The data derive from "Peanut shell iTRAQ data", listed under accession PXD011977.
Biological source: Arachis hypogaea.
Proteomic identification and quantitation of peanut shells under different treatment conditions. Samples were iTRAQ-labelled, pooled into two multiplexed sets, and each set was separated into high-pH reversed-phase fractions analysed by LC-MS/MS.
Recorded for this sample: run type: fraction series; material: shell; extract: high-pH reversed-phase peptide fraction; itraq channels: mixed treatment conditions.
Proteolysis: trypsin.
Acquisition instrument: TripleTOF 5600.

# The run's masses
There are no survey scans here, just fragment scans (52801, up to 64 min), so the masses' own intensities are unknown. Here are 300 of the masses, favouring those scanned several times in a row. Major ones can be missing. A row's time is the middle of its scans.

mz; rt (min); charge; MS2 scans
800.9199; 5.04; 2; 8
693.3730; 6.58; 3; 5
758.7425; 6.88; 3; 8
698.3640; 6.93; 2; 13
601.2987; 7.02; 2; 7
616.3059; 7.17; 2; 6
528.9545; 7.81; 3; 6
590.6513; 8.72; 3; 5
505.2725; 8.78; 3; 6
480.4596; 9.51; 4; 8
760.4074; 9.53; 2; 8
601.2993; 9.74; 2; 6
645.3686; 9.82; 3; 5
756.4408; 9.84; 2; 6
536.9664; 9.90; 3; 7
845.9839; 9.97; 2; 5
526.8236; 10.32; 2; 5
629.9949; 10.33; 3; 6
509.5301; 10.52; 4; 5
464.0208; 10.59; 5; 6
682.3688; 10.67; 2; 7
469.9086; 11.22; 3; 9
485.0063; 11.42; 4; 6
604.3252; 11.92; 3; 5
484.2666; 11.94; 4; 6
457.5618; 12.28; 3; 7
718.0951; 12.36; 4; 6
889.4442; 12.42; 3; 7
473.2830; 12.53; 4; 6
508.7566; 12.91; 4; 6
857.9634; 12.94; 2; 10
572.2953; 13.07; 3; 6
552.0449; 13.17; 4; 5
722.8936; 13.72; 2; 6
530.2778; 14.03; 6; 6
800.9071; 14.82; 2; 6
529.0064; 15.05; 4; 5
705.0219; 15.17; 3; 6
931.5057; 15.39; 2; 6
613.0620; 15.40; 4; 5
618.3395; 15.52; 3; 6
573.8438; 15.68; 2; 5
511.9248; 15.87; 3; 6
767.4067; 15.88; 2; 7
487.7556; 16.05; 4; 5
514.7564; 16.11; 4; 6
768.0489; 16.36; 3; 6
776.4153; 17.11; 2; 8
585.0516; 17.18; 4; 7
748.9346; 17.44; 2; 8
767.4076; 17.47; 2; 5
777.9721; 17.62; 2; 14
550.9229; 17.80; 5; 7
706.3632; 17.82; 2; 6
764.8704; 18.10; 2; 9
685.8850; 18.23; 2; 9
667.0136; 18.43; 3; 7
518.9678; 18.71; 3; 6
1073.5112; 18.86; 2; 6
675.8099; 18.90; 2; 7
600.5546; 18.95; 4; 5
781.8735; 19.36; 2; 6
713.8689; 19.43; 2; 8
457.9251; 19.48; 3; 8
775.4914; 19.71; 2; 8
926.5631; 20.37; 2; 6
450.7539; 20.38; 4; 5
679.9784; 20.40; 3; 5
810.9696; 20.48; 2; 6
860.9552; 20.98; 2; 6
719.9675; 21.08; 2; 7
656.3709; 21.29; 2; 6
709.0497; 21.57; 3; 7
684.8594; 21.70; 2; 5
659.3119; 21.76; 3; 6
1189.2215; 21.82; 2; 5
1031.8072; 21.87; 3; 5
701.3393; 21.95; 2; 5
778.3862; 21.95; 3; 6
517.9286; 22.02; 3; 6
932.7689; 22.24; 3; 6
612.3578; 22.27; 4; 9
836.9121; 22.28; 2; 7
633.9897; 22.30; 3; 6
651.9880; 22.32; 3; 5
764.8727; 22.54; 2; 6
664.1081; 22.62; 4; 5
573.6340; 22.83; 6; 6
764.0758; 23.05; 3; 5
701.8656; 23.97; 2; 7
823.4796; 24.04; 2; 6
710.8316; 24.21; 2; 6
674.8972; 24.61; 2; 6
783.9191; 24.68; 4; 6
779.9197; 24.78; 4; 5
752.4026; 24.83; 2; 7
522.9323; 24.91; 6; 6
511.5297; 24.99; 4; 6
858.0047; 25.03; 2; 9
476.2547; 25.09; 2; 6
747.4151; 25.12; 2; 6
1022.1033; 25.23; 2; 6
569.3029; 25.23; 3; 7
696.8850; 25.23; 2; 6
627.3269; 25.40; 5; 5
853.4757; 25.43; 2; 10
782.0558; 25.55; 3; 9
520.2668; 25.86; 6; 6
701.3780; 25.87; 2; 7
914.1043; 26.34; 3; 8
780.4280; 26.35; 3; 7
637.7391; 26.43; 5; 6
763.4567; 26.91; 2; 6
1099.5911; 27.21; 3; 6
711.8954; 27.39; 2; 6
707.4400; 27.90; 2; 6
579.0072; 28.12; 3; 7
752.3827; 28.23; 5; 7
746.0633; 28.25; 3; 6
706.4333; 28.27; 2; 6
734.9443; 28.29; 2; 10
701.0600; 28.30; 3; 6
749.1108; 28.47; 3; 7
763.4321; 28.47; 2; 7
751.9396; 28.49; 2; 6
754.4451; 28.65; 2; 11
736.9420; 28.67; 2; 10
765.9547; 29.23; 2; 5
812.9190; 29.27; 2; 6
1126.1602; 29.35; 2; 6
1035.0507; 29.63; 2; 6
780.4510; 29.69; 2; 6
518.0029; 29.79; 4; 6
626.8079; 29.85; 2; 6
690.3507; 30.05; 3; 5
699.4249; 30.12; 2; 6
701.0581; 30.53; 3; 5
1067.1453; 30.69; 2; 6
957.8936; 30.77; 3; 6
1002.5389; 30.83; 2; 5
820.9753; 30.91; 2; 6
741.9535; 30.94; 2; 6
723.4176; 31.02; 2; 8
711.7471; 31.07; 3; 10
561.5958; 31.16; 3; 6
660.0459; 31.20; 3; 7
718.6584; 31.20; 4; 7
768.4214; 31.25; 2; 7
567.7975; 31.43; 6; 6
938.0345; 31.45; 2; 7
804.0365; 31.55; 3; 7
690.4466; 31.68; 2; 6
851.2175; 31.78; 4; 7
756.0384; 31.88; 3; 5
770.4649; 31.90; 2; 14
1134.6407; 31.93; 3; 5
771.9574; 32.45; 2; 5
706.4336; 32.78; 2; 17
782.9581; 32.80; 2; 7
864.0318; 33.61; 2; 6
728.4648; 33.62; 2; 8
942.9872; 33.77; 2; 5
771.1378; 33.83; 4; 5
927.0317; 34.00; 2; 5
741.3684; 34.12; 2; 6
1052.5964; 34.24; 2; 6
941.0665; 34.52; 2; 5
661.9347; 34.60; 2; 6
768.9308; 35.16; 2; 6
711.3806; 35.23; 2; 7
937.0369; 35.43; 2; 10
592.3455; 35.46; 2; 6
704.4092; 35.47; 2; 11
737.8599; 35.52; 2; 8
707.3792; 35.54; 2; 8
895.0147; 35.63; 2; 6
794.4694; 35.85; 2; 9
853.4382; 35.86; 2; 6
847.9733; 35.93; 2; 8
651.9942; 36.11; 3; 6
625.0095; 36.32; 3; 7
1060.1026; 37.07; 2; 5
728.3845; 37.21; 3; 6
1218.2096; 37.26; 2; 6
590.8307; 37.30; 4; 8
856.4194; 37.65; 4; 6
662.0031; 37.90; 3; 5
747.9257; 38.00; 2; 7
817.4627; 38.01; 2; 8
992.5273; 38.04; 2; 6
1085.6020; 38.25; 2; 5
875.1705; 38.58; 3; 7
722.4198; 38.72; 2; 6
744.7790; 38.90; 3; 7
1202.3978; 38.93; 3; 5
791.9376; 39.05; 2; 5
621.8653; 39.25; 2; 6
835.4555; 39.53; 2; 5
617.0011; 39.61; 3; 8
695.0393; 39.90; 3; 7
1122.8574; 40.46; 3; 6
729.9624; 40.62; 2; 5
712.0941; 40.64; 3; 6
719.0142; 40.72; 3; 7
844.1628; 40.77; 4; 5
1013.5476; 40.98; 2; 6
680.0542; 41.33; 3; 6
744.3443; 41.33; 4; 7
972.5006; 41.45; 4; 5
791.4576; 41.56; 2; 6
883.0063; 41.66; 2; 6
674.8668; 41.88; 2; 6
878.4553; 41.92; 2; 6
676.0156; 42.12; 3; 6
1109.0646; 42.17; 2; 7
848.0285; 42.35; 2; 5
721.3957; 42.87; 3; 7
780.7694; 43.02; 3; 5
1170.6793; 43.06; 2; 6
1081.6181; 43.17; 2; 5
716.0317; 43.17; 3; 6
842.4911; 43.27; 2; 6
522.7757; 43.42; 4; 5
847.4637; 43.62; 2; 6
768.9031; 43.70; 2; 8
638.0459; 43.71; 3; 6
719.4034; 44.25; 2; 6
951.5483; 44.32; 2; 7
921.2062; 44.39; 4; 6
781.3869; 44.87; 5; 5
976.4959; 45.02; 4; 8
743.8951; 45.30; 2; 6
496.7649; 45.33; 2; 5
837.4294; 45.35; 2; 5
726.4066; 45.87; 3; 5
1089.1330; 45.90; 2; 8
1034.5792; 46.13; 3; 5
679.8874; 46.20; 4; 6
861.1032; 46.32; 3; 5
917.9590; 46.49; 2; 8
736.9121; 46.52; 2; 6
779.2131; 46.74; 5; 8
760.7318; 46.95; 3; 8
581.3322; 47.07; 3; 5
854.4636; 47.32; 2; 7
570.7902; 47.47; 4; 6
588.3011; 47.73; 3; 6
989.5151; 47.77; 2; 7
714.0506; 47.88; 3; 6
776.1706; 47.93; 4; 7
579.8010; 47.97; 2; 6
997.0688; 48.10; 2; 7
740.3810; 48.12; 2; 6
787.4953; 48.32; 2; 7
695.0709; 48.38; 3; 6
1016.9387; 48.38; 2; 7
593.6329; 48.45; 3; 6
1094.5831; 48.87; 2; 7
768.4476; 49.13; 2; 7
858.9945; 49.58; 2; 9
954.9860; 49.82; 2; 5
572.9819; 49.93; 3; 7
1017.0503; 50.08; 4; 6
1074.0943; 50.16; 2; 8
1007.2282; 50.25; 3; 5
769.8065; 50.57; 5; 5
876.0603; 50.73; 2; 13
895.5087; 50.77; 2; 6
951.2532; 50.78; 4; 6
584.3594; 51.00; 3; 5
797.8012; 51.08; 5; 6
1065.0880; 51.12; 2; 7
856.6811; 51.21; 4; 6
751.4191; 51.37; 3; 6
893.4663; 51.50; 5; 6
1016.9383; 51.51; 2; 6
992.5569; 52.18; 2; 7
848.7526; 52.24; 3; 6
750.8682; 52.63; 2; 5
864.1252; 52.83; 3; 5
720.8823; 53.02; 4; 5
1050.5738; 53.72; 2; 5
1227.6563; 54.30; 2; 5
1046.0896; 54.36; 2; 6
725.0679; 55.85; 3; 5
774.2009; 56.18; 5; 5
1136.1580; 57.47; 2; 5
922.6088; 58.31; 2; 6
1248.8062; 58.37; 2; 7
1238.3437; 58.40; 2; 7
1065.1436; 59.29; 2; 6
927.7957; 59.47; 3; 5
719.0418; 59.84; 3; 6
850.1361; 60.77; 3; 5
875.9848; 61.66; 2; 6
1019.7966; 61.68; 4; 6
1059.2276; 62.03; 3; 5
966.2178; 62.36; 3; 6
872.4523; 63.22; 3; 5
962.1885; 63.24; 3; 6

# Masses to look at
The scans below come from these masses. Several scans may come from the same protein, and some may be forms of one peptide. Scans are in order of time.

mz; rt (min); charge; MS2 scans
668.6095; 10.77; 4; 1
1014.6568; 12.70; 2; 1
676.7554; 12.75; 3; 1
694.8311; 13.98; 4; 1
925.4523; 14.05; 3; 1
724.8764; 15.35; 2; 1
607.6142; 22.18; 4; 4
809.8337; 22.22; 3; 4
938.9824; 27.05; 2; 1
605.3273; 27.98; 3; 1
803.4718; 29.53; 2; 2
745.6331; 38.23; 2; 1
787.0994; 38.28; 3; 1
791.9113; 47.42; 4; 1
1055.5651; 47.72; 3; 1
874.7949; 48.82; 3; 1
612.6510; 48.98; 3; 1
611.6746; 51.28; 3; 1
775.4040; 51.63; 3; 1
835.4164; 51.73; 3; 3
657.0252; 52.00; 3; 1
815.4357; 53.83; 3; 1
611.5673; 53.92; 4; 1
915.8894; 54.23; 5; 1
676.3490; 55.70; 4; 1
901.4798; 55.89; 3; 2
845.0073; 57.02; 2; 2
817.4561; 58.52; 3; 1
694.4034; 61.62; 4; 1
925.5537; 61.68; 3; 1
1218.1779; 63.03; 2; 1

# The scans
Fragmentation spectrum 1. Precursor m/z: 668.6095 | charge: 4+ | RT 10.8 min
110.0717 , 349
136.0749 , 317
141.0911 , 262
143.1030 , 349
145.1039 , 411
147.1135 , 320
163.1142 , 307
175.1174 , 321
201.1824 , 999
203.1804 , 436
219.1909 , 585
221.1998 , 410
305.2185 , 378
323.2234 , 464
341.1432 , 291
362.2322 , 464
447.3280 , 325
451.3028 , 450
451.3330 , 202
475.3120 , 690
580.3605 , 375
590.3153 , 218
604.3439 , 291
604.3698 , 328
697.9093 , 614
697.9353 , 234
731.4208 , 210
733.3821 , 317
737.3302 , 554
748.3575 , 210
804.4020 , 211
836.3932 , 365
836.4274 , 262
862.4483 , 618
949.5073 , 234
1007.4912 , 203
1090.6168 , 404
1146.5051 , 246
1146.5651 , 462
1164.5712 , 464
Peptide candidates:
  (+304.21)-GIEEESGASLPGGQDGK(+304.21)K(+304.21) - favoured
Source protein: Histone deacetylase (Ahy_A01g002210, A0A445EQI2), if the peptide is right
Assigned peaks:
- 697.9093: y8++
- 362.2322: b1
- 475.3120: b2
- 604.3698: b3
- 862.4483: b5
- 1164.5712: b9
- 1146.5651: b9-H2O
- 447.3280: a2

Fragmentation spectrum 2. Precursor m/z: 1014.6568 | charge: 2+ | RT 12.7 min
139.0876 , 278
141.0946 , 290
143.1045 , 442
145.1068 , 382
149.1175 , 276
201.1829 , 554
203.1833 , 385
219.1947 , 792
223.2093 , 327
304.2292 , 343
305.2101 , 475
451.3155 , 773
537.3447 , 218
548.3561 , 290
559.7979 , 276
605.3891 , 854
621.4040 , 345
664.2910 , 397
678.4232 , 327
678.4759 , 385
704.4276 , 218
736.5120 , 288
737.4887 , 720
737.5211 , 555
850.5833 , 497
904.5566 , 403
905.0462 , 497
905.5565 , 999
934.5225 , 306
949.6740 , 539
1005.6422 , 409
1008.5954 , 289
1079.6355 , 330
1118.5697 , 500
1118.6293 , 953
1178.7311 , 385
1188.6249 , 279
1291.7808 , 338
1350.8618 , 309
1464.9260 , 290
Peptide candidates:
  (+304.21)-K(+304.21)IVAGSSVGGLK(+304.21) - secure
Source protein: mannitol dehydrogenase (Ahy_Scaffold1g107482, A0A444WW01)
Assigned peaks:
- 451.3155: y1
- 1008.5954: y8
- 1079.6355: y9
- 1291.7808: y11
- 737.5211: b1
- 850.5833: b2
- 949.6740: b3
- 1350.8618: b8
- 1464.9260: b10
- 1005.6422: precursor-H2O++
- 305.2101: intact tag

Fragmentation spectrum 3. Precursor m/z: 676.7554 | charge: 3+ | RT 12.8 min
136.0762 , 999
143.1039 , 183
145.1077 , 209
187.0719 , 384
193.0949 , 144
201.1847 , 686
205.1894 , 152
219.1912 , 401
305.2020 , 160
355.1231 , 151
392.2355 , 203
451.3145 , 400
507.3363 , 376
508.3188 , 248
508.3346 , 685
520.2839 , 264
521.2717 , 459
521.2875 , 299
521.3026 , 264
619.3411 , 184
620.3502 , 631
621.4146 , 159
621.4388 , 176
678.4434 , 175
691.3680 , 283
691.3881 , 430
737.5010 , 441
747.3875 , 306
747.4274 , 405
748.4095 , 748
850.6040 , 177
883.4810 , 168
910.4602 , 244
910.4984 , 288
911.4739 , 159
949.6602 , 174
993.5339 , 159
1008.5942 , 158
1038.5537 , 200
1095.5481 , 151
Same neutral mass as scan 2, in a different charge state and at about the same time. The peaks in common include scan 2's b3, y1 and y8.
Peptide candidates:
  (+304.21)-K(+304.21)IVAGSSVGGLK(+304.21) - probable
Source protein: mannitol dehydrogenase (Ahy_Scaffold1g107482, A0A444WW01)
Assigned peaks:
- 451.3145: y1
- 621.4146: y3
- 678.4434: y4
- 1008.5942: y8
- 737.5010: b1
- 850.6040: b2
- 949.6602: b3

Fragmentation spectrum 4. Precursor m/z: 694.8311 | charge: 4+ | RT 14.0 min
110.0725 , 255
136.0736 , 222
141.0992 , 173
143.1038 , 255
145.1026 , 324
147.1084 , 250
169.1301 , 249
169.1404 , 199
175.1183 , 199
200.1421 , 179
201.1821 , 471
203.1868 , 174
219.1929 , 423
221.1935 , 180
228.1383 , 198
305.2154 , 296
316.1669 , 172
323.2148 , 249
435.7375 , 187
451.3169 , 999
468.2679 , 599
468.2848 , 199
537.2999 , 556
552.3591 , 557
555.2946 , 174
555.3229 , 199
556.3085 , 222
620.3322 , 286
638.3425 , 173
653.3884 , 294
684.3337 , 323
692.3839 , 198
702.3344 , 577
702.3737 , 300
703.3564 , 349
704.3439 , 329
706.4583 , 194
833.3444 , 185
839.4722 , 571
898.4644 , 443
Peptide candidates:
  (+304.21)-YSM(+15.99)PVYENDDNSSIDATTK(+304.21) at M+2 - outside chance
  (+304.21)-YSM(+15.99)PVYEN(+0.98)DDNSSIDATTK(+304.21) at M+1 - outside chance
  (+304.21)-YSM(+15.99)PVYENDDN(+0.98)SSIDATTK(+304.21) at M+1 - outside chance
A deamidated peptide is hard to tell from a heavier isotope of the unmodified one.
Source protein: Ubiquitin carboxyl-terminal hydrolase (Ahy_A08g040170, A0A445BYR5)
Assigned peaks (best match):
- 451.3169: y1
- 552.3591: y2
- 839.4722: y5
- 468.2679: b1
- 702.3344: b3
- 898.4644: b5
- 555.2946: y8-NH3++
- 537.2999: b2-H2O
- 638.3425: b3-CH4SO
- 684.3337: b3-H2O
- 136.0736: imm. Y

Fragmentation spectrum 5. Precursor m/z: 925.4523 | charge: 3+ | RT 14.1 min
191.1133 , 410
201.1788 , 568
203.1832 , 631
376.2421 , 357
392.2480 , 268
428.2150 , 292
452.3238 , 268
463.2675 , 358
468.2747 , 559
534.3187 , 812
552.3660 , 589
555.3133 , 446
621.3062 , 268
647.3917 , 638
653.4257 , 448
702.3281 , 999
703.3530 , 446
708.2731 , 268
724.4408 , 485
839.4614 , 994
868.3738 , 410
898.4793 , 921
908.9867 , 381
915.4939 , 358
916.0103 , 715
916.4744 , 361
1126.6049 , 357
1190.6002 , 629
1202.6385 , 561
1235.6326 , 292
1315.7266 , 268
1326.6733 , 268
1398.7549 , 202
Peptide candidates:
  (+304.21)-YSM(+15.99)PVYENDDNSSIDATTK(+304.21) - probable
Source protein: Ubiquitin carboxyl-terminal hydrolase (Ahy_A08g040170, A0A445BYR5)
Assigned peaks:
- 552.3660: y2
- 653.4257: y3
- 724.4408: y4
- 839.4614: y5
- 1126.6049: y8
- 468.2747: b1
- 555.3133: b2
- 898.4793: b5

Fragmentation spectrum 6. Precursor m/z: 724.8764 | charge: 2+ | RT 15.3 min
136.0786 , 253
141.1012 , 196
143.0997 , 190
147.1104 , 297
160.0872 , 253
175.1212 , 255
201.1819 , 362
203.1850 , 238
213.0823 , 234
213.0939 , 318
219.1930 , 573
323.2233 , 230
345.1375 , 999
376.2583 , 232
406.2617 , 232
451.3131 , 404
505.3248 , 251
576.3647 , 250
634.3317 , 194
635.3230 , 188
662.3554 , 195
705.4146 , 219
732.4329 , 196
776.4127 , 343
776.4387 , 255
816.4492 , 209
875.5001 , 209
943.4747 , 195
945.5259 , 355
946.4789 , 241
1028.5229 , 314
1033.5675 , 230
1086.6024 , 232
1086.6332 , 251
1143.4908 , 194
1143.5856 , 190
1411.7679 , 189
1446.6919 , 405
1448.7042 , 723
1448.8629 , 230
Peptide candidates:
  (+304.21)-TVAEAVASAPDN - secure
Source protein: Pectinesterase (Ahy_A05g025042, A0A445D7V0)
Assigned peaks:
- 345.1375: y3
- 406.2617: b1
- 505.3248: b2
- 576.3647: b3
- 705.4146: b4
- 776.4387: b5
- 875.5001: b6
- 1033.5675: b8
- 1086.6024: b9-H2O

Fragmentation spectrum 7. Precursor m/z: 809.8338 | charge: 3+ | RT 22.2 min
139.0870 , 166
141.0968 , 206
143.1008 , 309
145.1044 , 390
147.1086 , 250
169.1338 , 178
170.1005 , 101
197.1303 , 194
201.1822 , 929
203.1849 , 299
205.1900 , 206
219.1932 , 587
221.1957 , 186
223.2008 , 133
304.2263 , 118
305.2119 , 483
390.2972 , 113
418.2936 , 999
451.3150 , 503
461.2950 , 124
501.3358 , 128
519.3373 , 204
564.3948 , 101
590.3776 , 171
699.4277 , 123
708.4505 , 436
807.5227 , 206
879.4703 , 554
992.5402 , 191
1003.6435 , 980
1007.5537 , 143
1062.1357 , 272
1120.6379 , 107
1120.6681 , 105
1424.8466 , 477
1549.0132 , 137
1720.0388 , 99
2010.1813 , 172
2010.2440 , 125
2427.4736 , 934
Peptide candidates:
  (+304.21)-ITASSDLK(+304.21)PVVGSIK(+304.21) - secure
Source protein: Pectinesterase (Ahy_A05g025042, A0A445D7V0)
Assigned peaks:
- 451.3150: y1
- 564.3948: y2
- 708.4505: y4
- 807.5227: y5
- 1003.6435: y7
- 1549.0132: y9
- 2010.1813: y14
- 418.2936: b1
- 519.3373: b2
- 590.3776: b3
- 879.4703: b6
- 992.5402: b7
- 1424.8466: b8
- 1720.0388: b11
- 501.3358: b2-H2O
- 390.2972: a1
- 2427.4736: precursor
- 305.2119: intact tag

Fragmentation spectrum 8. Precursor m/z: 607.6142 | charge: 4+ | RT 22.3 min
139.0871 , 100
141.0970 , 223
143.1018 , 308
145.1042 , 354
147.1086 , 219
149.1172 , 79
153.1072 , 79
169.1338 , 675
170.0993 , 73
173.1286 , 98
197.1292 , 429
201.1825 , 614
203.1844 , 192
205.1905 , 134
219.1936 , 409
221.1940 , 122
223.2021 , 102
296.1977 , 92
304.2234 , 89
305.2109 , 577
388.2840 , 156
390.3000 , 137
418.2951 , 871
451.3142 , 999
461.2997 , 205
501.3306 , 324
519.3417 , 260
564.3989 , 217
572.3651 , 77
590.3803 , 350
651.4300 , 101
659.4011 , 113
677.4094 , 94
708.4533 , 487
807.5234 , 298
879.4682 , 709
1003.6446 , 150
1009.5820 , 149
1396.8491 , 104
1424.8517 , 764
Same neutral mass as scan 7, in a different charge state and at about the same time. Shared peaks include that scan's b3, b6, b8, y1, y2, y4, y5 and y7.
Peptide candidates:
  (+304.21)-ITASSDLK(+304.21)PVVGSIK(+304.21) - secure
Source protein: Pectinesterase (Ahy_A05g025042, A0A445D7V0)
Assigned peaks:
- 451.3142: y1
- 564.3989: y2
- 651.4300: y3
- 708.4533: y4
- 807.5234: y5
- 1003.6446: y7
- 418.2951: b1
- 519.3417: b2
- 590.3803: b3
- 677.4094: b4
- 879.4682: b6
- 1424.8517: b8
- 501.3306: b2-H2O
- 572.3651: b3-H2O
- 659.4011: b4-H2O
- 390.3000: a1
- 1396.8491: a8
- 169.1338: internal PV-CO
- 197.1292: internal PV
- 296.1977: internal PVV
- 305.2109: intact tag

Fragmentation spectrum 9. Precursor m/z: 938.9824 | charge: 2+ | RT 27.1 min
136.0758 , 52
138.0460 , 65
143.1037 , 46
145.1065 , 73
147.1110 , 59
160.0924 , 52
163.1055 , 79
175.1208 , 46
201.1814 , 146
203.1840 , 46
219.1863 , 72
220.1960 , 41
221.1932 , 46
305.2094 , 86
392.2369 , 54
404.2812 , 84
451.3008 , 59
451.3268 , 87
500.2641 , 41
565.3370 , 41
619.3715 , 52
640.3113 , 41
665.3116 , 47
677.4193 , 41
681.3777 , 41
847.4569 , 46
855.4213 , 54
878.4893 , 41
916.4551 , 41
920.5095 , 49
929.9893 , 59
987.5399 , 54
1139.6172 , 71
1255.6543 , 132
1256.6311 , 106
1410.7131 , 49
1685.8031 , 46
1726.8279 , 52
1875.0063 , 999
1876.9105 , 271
Peptide candidates: no reliable match

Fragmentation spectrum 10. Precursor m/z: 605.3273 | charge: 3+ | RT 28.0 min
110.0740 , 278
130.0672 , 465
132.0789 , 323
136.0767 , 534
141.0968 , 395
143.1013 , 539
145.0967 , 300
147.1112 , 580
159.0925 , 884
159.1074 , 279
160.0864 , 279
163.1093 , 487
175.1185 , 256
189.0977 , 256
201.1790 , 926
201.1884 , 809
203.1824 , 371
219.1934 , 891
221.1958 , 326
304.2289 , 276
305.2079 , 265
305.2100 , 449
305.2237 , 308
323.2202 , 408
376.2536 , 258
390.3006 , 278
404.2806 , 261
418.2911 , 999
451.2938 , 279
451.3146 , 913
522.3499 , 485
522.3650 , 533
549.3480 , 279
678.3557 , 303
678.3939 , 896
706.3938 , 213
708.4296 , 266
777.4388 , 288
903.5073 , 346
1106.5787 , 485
Peptide candidates:
  (+304.21)-LMEVGSANWAK(+304.21) - secure
Source protein: Rieske domain-containing protein (Ahy_B03g061720, A0A444ZRL5)
Assigned peaks:
- 451.3146: y1
- 522.3499: y2
- 708.4296: y3
- 418.2911: b1
- 549.3480: b2
- 777.4388: b4
- 1106.5787: b8
- 903.5073: b6-H2O
- 390.3006: a1
- 159.0925: imm. W
- 305.2100: intact tag

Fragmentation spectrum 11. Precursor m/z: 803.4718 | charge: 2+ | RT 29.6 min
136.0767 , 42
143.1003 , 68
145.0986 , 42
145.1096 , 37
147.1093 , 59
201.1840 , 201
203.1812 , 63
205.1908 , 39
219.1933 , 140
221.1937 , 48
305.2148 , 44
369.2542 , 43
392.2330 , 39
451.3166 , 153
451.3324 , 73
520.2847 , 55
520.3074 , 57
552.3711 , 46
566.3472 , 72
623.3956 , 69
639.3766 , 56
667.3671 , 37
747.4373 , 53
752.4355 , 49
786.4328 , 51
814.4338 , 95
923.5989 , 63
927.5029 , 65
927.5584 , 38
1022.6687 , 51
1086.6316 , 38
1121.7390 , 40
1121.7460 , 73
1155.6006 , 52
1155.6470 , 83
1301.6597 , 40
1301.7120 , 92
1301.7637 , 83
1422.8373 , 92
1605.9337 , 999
Peptide candidates:
  (+304.21)-SQFFLIDK(+304.21) - secure
Source protein: Malic enzyme (Ahy_B02g058031, A0A445ADN6)
Assigned peaks:
- 451.3166: y1
- 566.3472: y2
- 1086.6316: y6
- 520.3074: b2
- 667.3671: b3
- 814.4338: b4
- 1155.6470: b7
- 639.3766: a3
- 1605.9337: precursor

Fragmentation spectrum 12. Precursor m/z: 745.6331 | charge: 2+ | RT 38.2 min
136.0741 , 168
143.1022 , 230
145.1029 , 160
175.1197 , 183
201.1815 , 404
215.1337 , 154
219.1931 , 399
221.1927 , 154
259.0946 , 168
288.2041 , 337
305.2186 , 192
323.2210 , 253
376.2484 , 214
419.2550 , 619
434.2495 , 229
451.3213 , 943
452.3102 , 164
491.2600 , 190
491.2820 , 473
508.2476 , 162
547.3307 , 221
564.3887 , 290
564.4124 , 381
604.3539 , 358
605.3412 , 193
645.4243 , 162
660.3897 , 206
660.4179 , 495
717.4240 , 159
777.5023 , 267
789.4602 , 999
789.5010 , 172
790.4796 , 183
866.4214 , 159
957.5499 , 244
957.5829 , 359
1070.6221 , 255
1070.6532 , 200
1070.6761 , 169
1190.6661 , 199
Peptide candidates: unassigned

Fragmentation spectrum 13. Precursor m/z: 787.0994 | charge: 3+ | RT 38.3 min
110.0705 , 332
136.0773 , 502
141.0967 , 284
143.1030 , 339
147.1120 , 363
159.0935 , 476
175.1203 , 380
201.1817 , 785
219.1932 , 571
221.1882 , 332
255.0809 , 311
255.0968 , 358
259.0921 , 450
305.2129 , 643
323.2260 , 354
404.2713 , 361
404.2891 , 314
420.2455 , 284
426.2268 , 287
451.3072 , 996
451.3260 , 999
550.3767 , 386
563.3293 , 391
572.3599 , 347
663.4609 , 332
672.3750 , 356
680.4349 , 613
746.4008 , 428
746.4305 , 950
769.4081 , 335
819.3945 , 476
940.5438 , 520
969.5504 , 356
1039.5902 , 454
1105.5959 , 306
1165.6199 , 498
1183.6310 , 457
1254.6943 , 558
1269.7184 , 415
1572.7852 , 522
Peptide candidates:
  (+304.21)-EQIAPFNIEFSVTQK(+304.21) - uncertain
Source protein: Conserved oligomeric Golgi complex subunit 3 (Ahy_B04g068883, A0A444ZB32), if the peptide is right
Assigned peaks:
- 451.3260: y1
- 680.4349: y3
- 746.4305: b4
- 305.2129: intact tag

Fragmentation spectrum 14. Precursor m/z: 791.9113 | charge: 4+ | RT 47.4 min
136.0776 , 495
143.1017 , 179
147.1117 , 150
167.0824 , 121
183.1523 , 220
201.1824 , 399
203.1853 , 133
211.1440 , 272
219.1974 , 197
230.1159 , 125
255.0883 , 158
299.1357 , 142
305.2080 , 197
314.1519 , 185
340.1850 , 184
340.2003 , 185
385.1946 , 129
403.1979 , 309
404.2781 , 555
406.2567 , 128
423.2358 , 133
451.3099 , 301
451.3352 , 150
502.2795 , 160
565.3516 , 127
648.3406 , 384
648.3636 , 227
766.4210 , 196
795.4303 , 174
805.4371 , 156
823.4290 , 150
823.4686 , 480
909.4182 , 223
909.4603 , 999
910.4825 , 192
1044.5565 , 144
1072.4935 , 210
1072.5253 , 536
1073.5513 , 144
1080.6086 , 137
Peptide candidates:
  (+304.21)-VEDFNYPSFAVPLETASGIGGGSNK(+304.21) - probable
Source protein: Subtilisin-like protease SBT1.7 (Ahy_B06g085930, A0A444YW37)
Assigned peaks:
- 451.3099: y1
- 565.3516: y2
- 766.4210: y5
- 823.4686: y6
- 1080.6086: y9
- 404.2781: b1
- 648.3406: b3
- 795.4303: b4
- 909.4603: b5
- 1072.5253: b6
- 805.4371: y6-H2O
- 211.1440: internal PL
- 340.1850: internal PLE
- 403.1979: internal PSFA
- 136.0776: imm. Y

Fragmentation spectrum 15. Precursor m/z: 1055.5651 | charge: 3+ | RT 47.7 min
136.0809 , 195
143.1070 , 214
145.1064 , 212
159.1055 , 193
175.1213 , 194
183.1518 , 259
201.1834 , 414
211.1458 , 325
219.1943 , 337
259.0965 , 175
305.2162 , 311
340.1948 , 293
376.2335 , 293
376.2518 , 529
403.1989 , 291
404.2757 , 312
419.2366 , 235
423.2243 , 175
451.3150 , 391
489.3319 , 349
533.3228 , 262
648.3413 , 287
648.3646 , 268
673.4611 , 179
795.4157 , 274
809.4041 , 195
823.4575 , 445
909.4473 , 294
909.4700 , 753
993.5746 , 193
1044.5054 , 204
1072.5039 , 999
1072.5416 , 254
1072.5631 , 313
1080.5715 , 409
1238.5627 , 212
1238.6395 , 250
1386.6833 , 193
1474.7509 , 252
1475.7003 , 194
Same neutral mass as scan 14, at another charge and at about the same time. Shared peaks include scan 14's b1, b3, b4, b5, b6, y1 and y6.
Peptide candidates:
  (+304.21)-VEDFNYPSFAVPLETASGIGGGSNK(+304.21) - probable
Source protein: Subtilisin-like protease SBT1.7 (Ahy_B06g085930, A0A444YW37)
Assigned peaks:
- 451.3150: y1
- 823.4575: y6
- 993.5746: y8
- 404.2757: b1
- 533.3228: b2
- 648.3413: b3
- 795.4157: b4
- 909.4700: b5
- 1072.5416: b6
- 403.1989: internal PSFA

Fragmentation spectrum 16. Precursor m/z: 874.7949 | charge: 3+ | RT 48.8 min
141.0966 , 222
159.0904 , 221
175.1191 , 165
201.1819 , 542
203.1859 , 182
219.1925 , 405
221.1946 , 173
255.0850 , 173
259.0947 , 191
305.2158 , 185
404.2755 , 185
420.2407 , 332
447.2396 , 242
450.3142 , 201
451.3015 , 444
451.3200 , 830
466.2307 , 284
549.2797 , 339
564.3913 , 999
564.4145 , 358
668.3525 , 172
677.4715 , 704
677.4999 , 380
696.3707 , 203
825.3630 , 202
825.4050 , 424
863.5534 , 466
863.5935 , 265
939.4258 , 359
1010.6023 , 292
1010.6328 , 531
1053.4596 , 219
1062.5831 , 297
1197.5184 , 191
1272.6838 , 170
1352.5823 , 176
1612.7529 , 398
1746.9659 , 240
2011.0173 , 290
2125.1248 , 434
Peptide candidates:
  (+304.21)-DEFENNSGSSQIFWLLK(+304.21) - secure
Source protein: peptidylprolyl isomerase (Ahy_B05g075808, A0A444Z235)
Assigned peaks:
- 451.3200: y1
- 564.3913: y2
- 863.5534: y4
- 1010.6328: y5
- 420.2407: b1
- 549.2797: b2
- 825.4050: b4
- 939.4258: b5
- 1053.4596: b6
- 1197.5184: b8
- 1612.7529: b12
- 668.3525: a3
- 447.2396: internal IFW
- 159.0904: imm. W

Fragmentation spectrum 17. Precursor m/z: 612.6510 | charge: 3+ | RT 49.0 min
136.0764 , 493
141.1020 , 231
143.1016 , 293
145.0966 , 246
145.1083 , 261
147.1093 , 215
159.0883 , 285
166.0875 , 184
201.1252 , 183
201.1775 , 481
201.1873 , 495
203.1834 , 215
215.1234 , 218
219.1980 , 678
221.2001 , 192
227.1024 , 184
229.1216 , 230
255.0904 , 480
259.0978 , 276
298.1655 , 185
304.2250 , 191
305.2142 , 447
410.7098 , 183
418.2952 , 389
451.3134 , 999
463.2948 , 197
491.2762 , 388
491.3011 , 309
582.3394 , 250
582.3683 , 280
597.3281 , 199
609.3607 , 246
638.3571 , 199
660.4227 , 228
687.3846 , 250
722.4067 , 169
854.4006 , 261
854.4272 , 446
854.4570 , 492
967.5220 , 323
Peptide candidates:
  (+304.21)-WFTDLESAMK(+304.21) - secure
Source protein: Conserved oligomeric Golgi complex subunit 3 (Ahy_B04g068883, A0A444ZB32)
Assigned peaks:
- 451.3134: y1
- 582.3683: y2
- 491.3011: b1
- 638.3571: b2
- 854.4272: b4
- 967.5220: b5
- 722.4067: y4-H2O
- 463.2948: a1
- 305.2142: intact tag

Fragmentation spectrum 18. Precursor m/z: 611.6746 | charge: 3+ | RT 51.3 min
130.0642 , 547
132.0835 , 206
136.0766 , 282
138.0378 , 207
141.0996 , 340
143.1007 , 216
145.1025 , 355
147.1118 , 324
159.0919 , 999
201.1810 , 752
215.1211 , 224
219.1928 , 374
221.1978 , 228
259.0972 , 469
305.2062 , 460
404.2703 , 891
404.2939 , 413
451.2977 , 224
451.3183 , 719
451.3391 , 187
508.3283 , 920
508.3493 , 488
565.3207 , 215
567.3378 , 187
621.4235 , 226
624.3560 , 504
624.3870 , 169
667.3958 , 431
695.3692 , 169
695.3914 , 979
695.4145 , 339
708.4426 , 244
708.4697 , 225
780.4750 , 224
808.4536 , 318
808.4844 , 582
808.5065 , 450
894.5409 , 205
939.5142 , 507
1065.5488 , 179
Peptide candidates:
  (+304.21)-VYGALMWSLGK(+304.21) - secure
Source protein: GrpE protein homolog (Ahy_A07g031245, A0A445C3C5)
Assigned peaks:
- 451.3183: y1
- 508.3493: y2
- 621.4235: y3
- 708.4426: y4
- 894.5409: y5
- 567.3378: b2
- 624.3560: b3
- 695.4145: b4
- 808.4844: b5
- 939.5142: b6
- 136.0766: imm. Y
- 159.0919: imm. W

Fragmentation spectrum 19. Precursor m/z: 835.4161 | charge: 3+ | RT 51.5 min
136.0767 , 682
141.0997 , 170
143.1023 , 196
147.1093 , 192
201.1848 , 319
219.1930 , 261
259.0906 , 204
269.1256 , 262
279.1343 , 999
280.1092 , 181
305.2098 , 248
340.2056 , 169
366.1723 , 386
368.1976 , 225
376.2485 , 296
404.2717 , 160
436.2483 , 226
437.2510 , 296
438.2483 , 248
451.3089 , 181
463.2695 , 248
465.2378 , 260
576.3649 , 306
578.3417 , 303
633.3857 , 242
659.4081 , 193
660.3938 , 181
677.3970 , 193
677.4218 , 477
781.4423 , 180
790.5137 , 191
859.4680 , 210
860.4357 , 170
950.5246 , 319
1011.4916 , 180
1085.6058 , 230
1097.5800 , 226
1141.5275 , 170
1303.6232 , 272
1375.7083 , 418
Peptide candidates:
  (+304.21)-ASLTIC(+57.02)FYDPPGNVIGESPY - probable
Source protein: SCP domain-containing protein (Ahy_Scaffold1g106852, A0A444WSQ4)
Assigned peaks:
- 279.1343: y2
- 366.1723: y3
- 376.2485: b1
- 576.3649: b3
- 677.4218: b4
- 950.5246: b6
- 1097.5800: b7
- 1375.7083: b9
- 659.4081: b4-H2O
- 269.1256: internal PGN
- 136.0767: imm. Y
- 305.2098: intact tag

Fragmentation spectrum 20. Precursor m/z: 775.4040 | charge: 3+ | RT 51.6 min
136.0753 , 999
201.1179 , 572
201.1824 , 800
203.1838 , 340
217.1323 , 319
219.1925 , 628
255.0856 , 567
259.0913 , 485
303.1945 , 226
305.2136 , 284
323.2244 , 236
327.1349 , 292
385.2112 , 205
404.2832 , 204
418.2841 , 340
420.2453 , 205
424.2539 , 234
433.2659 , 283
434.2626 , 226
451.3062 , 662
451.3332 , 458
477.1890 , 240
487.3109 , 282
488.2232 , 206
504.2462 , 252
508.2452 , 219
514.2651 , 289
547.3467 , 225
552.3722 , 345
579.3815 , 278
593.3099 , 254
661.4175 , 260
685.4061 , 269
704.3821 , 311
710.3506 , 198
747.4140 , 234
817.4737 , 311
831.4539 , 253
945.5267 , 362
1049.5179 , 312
Peptide candidates:
  (+304.21)-QEAALQVC(+57.02)ADLMDLSISR - probable
Source protein: Pectinesterase (Ahy_A05g025042, A0A445D7V0)
Assigned peaks:
- 1049.5179: y9
- 433.2659: b1
- 704.3821: b4
- 817.4737: b5
- 945.5267: b6

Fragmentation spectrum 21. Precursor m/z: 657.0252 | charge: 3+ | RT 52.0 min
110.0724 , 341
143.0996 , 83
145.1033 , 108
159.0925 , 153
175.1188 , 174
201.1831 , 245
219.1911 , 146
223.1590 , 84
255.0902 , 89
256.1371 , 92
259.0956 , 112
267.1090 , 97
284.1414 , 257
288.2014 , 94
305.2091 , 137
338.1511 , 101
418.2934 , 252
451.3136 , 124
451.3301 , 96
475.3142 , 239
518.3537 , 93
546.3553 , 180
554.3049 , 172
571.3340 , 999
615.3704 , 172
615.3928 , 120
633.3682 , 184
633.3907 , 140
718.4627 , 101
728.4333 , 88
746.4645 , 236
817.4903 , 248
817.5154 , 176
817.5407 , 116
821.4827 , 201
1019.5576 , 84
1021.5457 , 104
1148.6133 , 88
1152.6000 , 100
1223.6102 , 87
Peptide candidates:
  (+304.21)-LGASLAMAEHIPWLR - secure
Source protein: Cytochrome P450 98A2 (Ahy_B06g083600, A0A444YQB3)
Assigned peaks:
- 175.1188: y1
- 288.2014: y2
- 571.3340: y4
- 821.4827: y6
- 1021.5457: y8
- 1152.6000: y9
- 418.2934: b1
- 475.3142: b2
- 546.3553: b3
- 633.3907: b4
- 746.4645: b5
- 817.5154: b6
- 1148.6133: b9
- 554.3049: y4-NH3
- 615.3704: b4-H2O
- 518.3537: a3
- 267.1090: internal EH
- 284.1414: internal PW
- 110.0724: imm. H
- 159.0925: imm. W

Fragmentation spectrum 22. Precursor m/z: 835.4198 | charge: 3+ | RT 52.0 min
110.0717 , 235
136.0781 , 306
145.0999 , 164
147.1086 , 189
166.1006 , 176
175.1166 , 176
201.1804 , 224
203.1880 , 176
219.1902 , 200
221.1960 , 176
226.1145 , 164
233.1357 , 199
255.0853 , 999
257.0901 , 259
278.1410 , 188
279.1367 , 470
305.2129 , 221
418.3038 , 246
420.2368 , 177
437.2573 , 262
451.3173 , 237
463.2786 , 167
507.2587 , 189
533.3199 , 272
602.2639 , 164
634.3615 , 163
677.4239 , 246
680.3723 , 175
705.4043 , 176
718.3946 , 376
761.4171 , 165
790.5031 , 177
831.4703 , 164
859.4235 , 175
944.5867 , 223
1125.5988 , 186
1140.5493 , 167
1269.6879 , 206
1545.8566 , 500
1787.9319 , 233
Peptide candidates:
  (+304.21)-ASLTIC(+57.02)FYDPPGNVIGESPY - uncertain
Source protein: SCP domain-containing protein (Ahy_Scaffold1g106852, A0A444WSQ4), if the peptide is right
Assigned peaks:
- 279.1367: y2
- 463.2786: b2
- 677.4239: b4
- 790.5031: b5
- 136.0781: imm. Y
- 305.2129: intact tag

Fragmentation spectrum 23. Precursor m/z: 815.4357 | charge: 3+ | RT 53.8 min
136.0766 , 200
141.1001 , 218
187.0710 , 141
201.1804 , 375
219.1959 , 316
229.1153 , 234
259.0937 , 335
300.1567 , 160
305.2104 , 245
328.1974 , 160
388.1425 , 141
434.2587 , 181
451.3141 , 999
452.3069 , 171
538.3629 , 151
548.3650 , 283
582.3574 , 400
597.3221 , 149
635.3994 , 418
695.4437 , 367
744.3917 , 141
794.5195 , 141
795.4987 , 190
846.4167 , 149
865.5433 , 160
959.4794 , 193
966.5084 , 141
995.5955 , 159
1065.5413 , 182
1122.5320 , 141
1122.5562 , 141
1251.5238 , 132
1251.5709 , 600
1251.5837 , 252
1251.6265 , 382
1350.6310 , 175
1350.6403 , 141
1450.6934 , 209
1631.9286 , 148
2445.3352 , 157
Peptide candidates:
  (+304.21)-EYFGTYGEVVEAVIMK(+304.21) at M+1 - secure
Source protein: RRM domain-containing protein (Ahy_B07g088896, A0A444YFV6)
Assigned peaks:
- 451.3141: y1
- 582.3574: y2
- 695.4437: y3
- 794.5195: y4
- 865.5433: y5
- 434.2587: b1
- 597.3221: b2
- 744.3917: b3
- 1122.5320: b7
- 1251.5837: b8
- 1350.6403: b9
- 300.1567: internal VEA
- 136.0766: imm. Y
- 305.2104: intact tag

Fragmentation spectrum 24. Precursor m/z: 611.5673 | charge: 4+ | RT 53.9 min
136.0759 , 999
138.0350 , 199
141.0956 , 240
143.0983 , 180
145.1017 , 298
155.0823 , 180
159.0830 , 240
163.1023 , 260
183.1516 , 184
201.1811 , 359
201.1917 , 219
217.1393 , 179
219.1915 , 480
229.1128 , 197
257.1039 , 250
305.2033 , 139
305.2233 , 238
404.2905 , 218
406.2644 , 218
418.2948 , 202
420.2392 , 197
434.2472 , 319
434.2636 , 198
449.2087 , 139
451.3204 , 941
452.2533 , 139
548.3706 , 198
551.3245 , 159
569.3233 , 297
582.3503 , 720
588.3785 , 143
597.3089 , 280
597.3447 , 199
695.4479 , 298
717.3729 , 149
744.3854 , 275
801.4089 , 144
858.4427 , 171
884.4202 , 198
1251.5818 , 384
Peptide candidates:
  (+304.21)-EYFGTYGEVVEAVIMK(+304.21) - secure
Source protein: RRM domain-containing protein (Ahy_B07g088896, A0A444YFV6)
Assigned peaks:
- 451.3204: y1
- 582.3503: y2
- 695.4479: y3
- 434.2472: b1
- 597.3089: b2
- 744.3854: b3
- 801.4089: b4
- 1251.5818: b8
- 406.2644: a1
- 569.3233: a2
- 136.0759: imm. Y

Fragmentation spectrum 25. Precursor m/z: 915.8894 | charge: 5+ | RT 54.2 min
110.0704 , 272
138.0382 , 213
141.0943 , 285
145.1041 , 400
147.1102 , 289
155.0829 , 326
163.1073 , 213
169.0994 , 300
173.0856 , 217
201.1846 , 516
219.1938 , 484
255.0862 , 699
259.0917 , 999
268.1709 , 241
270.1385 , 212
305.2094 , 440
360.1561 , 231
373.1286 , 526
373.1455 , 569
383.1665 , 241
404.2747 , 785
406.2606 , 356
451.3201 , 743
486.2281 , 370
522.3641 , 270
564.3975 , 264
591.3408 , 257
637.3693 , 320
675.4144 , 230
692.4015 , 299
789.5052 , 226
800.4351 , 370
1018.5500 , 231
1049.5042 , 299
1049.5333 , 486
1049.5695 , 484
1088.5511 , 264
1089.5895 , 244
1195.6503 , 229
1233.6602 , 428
Peptide candidates:
  (+304.21)-TGQTIEDIAIGQPATPFDFGAGHVDPVAALDPGLVYDAK(+304.21) - uncertain
Source protein: Subtilisin-like protease SBT1.7 (Ahy_B06g085930, A0A444YW37), if the peptide is right
Assigned peaks:
- 451.3201: y1
- 522.3641: y2
- 800.4351: y4
- 406.2606: b1
- 591.3408: b3
- 692.4015: b4
- 1049.5333: b7
- 1233.6602: b9
- 360.1561: internal PFD
- 110.0704: imm. H

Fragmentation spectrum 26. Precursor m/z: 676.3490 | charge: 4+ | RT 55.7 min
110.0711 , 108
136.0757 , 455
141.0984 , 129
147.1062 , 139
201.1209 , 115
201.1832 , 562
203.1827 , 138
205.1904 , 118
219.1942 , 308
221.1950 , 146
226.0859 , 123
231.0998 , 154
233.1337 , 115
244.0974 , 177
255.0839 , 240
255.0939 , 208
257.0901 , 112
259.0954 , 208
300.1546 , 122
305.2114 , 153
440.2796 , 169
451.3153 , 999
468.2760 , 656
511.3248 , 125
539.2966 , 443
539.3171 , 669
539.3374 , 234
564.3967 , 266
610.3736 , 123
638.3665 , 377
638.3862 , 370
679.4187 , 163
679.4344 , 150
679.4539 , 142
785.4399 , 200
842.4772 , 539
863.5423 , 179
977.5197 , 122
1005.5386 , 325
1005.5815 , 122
Peptide candidates:
  (+304.21)-YAVFGYVTENEDFLADLK(+304.21) - secure
Source protein: peptidylprolyl isomerase (Ahy_B05g075808, A0A444Z235)
Assigned peaks:
- 451.3153: y1
- 564.3967: y2
- 679.4344: y3
- 863.5423: y5
- 468.2760: b1
- 539.3171: b2
- 638.3862: b3
- 785.4399: b4
- 842.4772: b5
- 1005.5386: b6
- 440.2796: a1
- 511.3248: a2
- 231.0998: internal TE
- 300.1546: internal LAD
- 136.0757: imm. Y
- 305.2114: intact tag

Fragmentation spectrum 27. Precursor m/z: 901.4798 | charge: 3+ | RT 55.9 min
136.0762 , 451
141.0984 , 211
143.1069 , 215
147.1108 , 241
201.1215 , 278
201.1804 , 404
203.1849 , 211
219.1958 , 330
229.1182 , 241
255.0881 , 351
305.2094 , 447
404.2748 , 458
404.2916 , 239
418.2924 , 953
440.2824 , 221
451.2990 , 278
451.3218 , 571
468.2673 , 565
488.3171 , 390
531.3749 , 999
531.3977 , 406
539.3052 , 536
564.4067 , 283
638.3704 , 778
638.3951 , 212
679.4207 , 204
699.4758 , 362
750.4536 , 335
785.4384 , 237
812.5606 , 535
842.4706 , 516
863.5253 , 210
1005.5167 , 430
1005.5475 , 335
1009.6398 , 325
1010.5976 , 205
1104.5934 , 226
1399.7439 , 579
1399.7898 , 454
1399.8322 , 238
Same neutral mass as scan 26, in a different charge state and at about the same time. Shared peaks include scan 26's b2, b4, b5, b6, y1, y2, y3 and y5.
Peptide candidates:
  (+304.21)-YAVFGYVTENEDFLADLK(+304.21) - secure
Source protein: peptidylprolyl isomerase (Ahy_B05g075808, A0A444Z235)
Assigned peaks:
- 451.3218: y1
- 564.4067: y2
- 679.4207: y3
- 750.4536: y4
- 863.5253: y5
- 1010.5976: y6
- 468.2673: b1
- 539.3052: b2
- 638.3704: b3
- 785.4384: b4
- 842.4706: b5
- 1005.5475: b6
- 1104.5934: b7
- 440.2824: a1
- 136.0762: imm. Y
- 305.2094: intact tag

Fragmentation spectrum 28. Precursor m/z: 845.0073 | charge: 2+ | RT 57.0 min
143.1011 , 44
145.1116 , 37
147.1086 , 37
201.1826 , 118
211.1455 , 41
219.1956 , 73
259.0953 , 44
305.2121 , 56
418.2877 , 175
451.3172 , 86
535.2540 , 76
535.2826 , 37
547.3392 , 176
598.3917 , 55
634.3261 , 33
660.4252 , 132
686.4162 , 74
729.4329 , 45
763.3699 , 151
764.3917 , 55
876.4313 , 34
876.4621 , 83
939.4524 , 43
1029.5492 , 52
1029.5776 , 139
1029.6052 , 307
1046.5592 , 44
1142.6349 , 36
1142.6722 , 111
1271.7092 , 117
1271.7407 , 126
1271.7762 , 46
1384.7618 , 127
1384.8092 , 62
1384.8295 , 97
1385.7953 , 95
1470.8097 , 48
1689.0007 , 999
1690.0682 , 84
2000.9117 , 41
Peptide candidates:
  (+304.21)-LELPVFPLIMGR - probable
Source protein: mannitol dehydrogenase (Ahy_Scaffold1g107482, A0A444WW01)
Assigned peaks:
- 1029.5776: y9
- 1142.6722: y10
- 1271.7092: y11
- 547.3392: b2
- 660.4252: b3
- 1689.0007: precursor
- 305.2121: intact tag

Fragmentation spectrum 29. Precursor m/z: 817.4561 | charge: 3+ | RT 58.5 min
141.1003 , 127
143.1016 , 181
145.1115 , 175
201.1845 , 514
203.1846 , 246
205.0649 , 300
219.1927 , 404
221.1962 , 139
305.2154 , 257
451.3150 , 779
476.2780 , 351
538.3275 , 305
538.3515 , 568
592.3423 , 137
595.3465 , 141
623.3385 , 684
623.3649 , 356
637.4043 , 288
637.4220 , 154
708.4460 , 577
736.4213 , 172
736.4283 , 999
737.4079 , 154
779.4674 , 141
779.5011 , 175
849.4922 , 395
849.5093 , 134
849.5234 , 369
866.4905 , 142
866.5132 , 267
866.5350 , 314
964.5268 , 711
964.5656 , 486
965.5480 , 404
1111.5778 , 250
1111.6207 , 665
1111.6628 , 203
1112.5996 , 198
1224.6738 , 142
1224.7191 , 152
Peptide candidates:
  (+304.21)-GNFLIDFLM(+15.99)GGVSAAVSK(+304.21) - secure
Source protein: ADP,ATP carrier protein (Ahy_A08g040348, A0A445BYZ0)
Assigned peaks:
- 451.3150: y1
- 538.3515: y2
- 637.4220: y3
- 708.4460: y4
- 779.5011: y5
- 866.5350: y6
- 476.2780: b2
- 623.3385: b3
- 736.4283: b4
- 849.5093: b5
- 964.5268: b6
- 1111.6207: b7
- 1224.6738: b8
- 849.4922: y6-NH3
- 595.3465: a3
- 205.0649: internal M(+15.99)G

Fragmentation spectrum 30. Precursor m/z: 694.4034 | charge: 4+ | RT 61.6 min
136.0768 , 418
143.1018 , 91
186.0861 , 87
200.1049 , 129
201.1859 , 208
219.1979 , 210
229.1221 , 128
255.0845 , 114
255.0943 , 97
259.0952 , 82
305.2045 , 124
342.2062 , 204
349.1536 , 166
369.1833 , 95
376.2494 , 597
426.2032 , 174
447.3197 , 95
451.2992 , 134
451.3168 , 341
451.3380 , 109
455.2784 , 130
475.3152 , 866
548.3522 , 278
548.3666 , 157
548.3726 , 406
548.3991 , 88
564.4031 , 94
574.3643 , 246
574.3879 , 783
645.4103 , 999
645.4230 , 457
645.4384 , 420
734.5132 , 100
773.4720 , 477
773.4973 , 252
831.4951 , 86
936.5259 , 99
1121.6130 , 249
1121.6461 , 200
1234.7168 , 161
Peptide candidates:
  (+304.21)-AVVAQYGQIIIDLLAADAPPK(+304.21) - secure
Source protein: Aspartic proteinase (Ahy_A01g000771, A0A445EL42)
Assigned peaks:
- 451.3168: y1
- 548.3726: y2
- 831.4951: y5
- 376.2494: b1
- 475.3152: b2
- 574.3879: b3
- 645.4230: b4
- 773.4720: b5
- 1121.6130: b8
- 1234.7168: b9
- 447.3197: a2
- 186.0861: internal GQ
- 200.1049: internal AQ
- 136.0768: imm. Y

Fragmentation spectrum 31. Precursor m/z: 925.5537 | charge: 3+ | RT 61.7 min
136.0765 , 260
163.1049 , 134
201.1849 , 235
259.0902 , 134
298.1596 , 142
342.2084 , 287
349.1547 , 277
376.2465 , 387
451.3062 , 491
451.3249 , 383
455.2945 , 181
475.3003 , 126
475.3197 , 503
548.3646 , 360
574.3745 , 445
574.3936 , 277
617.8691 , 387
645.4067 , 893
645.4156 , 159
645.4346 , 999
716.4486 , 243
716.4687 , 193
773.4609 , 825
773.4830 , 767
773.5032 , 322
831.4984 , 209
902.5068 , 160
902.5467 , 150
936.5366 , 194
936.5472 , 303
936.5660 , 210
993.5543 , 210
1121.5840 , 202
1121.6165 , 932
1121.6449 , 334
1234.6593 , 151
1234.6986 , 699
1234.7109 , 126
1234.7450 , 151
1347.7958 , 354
The same neutral mass as scan 30, at another charge and at about the same time. Shared peaks include that scan's b3, b4, b5, b8, b9, y1, y2 and y5.
Peptide candidates:
  (+304.21)-AVVAQYGQIIIDLLAADAPPK(+304.21) - secure
Source protein: Aspartic proteinase (Ahy_A01g000771, A0A445EL42)
Assigned peaks:
- 451.3249: y1
- 548.3646: y2
- 716.4687: y4
- 831.4984: y5
- 376.2465: b1
- 475.3197: b2
- 574.3936: b3
- 645.4156: b4
- 773.4830: b5
- 936.5472: b6
- 993.5543: b7
- 1121.6165: b8
- 1234.7109: b9
- 1347.7958: b10
- 136.0765: imm. Y

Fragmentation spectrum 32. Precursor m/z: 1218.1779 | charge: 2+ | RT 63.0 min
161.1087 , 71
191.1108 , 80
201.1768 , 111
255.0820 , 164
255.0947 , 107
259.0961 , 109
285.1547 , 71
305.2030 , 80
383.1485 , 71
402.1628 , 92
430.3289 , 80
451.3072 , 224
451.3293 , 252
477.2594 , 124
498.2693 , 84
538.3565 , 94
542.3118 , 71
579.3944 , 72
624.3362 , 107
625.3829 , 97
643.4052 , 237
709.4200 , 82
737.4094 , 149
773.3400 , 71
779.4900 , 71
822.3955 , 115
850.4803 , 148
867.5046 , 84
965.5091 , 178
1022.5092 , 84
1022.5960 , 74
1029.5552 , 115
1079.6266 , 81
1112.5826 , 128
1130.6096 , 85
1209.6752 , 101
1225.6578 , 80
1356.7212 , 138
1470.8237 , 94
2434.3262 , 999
Peptide candidates:
  (+304.21)-GN(+0.98)FLIDFLMGGVSAAVSK(+304.21) - secure
Source protein: ADP,ATP carrier protein (Ahy_A08g040348, A0A445BYZ0)
Assigned peaks:
- 538.3565: y2
- 779.4900: y5
- 1022.5960: y8
- 1079.6266: y9
- 1470.8237: y12
- 477.2594: b2
- 624.3362: b3
- 737.4094: b4
- 965.5091: b6
- 1112.5826: b7
- 1225.6578: b8
- 1356.7212: b9
- 709.4200: a4
- 1209.6752: precursor-NH3++

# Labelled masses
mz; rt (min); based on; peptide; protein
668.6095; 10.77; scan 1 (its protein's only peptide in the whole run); (+304.21)-GIEEESGASLPGGQDGK(+304.21)K(+304.21) (uncertain); Histone deacetylase (A0A445EQI2), if the peptide is right (rests on one peptide)
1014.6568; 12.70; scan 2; (+304.21)-K(+304.21)IVAGSSVGGLK(+304.21); mannitol dehydrogenase (A0A444WW01)
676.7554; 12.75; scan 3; (+304.21)-K(+304.21)IVAGSSVGGLK(+304.21); mannitol dehydrogenase (A0A444WW01)
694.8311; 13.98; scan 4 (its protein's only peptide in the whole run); (+304.21)-YSM(+15.99)PVYENDDNSSIDATTK(+304.21) at M+2 (uncertain); Ubiquitin carboxyl-terminal hydrolase (A0A445BYR5) (rests on one peptide)
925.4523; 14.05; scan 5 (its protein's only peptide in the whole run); (+304.21)-YSM(+15.99)PVYENDDNSSIDATTK(+304.21); Ubiquitin carboxyl-terminal hydrolase (A0A445BYR5) (rests on one peptide)
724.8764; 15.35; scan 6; (+304.21)-TVAEAVASAPDN; Pectinesterase (A0A445D7V0)
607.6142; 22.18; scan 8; (+304.21)-ITASSDLK(+304.21)PVVGSIK(+304.21); Pectinesterase (A0A445D7V0)
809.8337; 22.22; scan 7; (+304.21)-ITASSDLK(+304.21)PVVGSIK(+304.21); Pectinesterase (A0A445D7V0)
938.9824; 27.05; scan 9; no label; -
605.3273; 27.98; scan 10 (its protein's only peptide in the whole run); (+304.21)-LMEVGSANWAK(+304.21); Rieske domain-containing protein (A0A444ZRL5) (rests on one peptide)
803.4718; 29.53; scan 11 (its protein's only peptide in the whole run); (+304.21)-SQFFLIDK(+304.21); Malic enzyme (A0A445ADN6) (rests on one peptide)
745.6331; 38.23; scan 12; no label; -
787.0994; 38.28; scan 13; (+304.21)-EQIAPFNIEFSVTQK(+304.21) (uncertain); Conserved oligomeric Golgi complex subunit 3 (A0A444ZB32), if the peptide is right
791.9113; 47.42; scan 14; (+304.21)-VEDFNYPSFAVPLETASGIGGGSNK(+304.21); Subtilisin-like protease SBT1.7 (A0A444YW37)
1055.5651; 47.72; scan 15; (+304.21)-VEDFNYPSFAVPLETASGIGGGSNK(+304.21); Subtilisin-like protease SBT1.7 (A0A444YW37)
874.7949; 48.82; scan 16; (+304.21)-DEFENNSGSSQIFWLLK(+304.21); peptidylprolyl isomerase (A0A444Z235)
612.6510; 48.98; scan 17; (+304.21)-WFTDLESAMK(+304.21); Conserved oligomeric Golgi complex subunit 3 (A0A444ZB32)
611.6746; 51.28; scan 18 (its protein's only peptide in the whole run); (+304.21)-VYGALMWSLGK(+304.21); GrpE protein homolog (A0A445C3C5) (rests on one peptide)
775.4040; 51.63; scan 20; (+304.21)-QEAALQVC(+57.02)ADLMDLSISR; Pectinesterase (A0A445D7V0)
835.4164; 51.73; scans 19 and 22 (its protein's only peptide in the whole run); (+304.21)-ASLTIC(+57.02)FYDPPGNVIGESPY; SCP domain-containing protein (A0A444WSQ4) (rests on one peptide)
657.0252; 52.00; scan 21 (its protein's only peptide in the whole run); (+304.21)-LGASLAMAEHIPWLR; Cytochrome P450 98A2 (A0A444YQB3) (rests on one peptide)
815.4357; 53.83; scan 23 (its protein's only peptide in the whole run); (+304.21)-EYFGTYGEVVEAVIMK(+304.21) at M+1; RRM domain-containing protein (A0A444YFV6) (rests on one peptide)
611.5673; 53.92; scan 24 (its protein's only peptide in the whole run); (+304.21)-EYFGTYGEVVEAVIMK(+304.21); RRM domain-containing protein (A0A444YFV6) (rests on one peptide)
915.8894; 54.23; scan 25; (+304.21)-TGQTIEDIAIGQPATPFDFGAGHVDPVAALDPGLVYDAK(+304.21) (uncertain); Subtilisin-like protease SBT1.7 (A0A444YW37), if the peptide is right
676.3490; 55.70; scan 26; (+304.21)-YAVFGYVTENEDFLADLK(+304.21); peptidylprolyl isomerase (A0A444Z235)
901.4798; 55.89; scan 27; (+304.21)-YAVFGYVTENEDFLADLK(+304.21); peptidylprolyl isomerase (A0A444Z235)
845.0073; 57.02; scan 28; (+304.21)-LELPVFPLIMGR; mannitol dehydrogenase (A0A444WW01)
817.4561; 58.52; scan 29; (+304.21)-GNFLIDFLM(+15.99)GGVSAAVSK(+304.21); ADP,ATP carrier protein (A0A445BYZ0)
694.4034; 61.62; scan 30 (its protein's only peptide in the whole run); (+304.21)-AVVAQYGQIIIDLLAADAPPK(+304.21); Aspartic proteinase (A0A445EL42) (rests on one peptide)
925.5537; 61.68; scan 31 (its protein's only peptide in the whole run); (+304.21)-AVVAQYGQIIIDLLAADAPPK(+304.21); Aspartic proteinase (A0A445EL42) (rests on one peptide)
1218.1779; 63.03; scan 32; (+304.21)-GN(+0.98)FLIDFLMGGVSAAVSK(+304.21); ADP,ATP carrier protein (A0A445BYZ0)

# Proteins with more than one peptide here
- Scans 2, 3 and 28: 2 peptides of mannitol dehydrogenase (Ahy_Scaffold1g107482, A0A444WW01). These scans cover residues 284-307 of its 361 residues.
- Scans 6, 7, 8 and 20: 3 peptides of Pectinesterase (Ahy_A05g025042, A0A445D7V0). These scans cover residues 116-133, 253-264 and 438-452 of its 553 residues.
- Scans 16, 26 and 27: 2 peptides of peptidylprolyl isomerase (Ahy_B05g075808, A0A444Z235). These scans cover residues 462-478 and 494-511 of its 537 residues.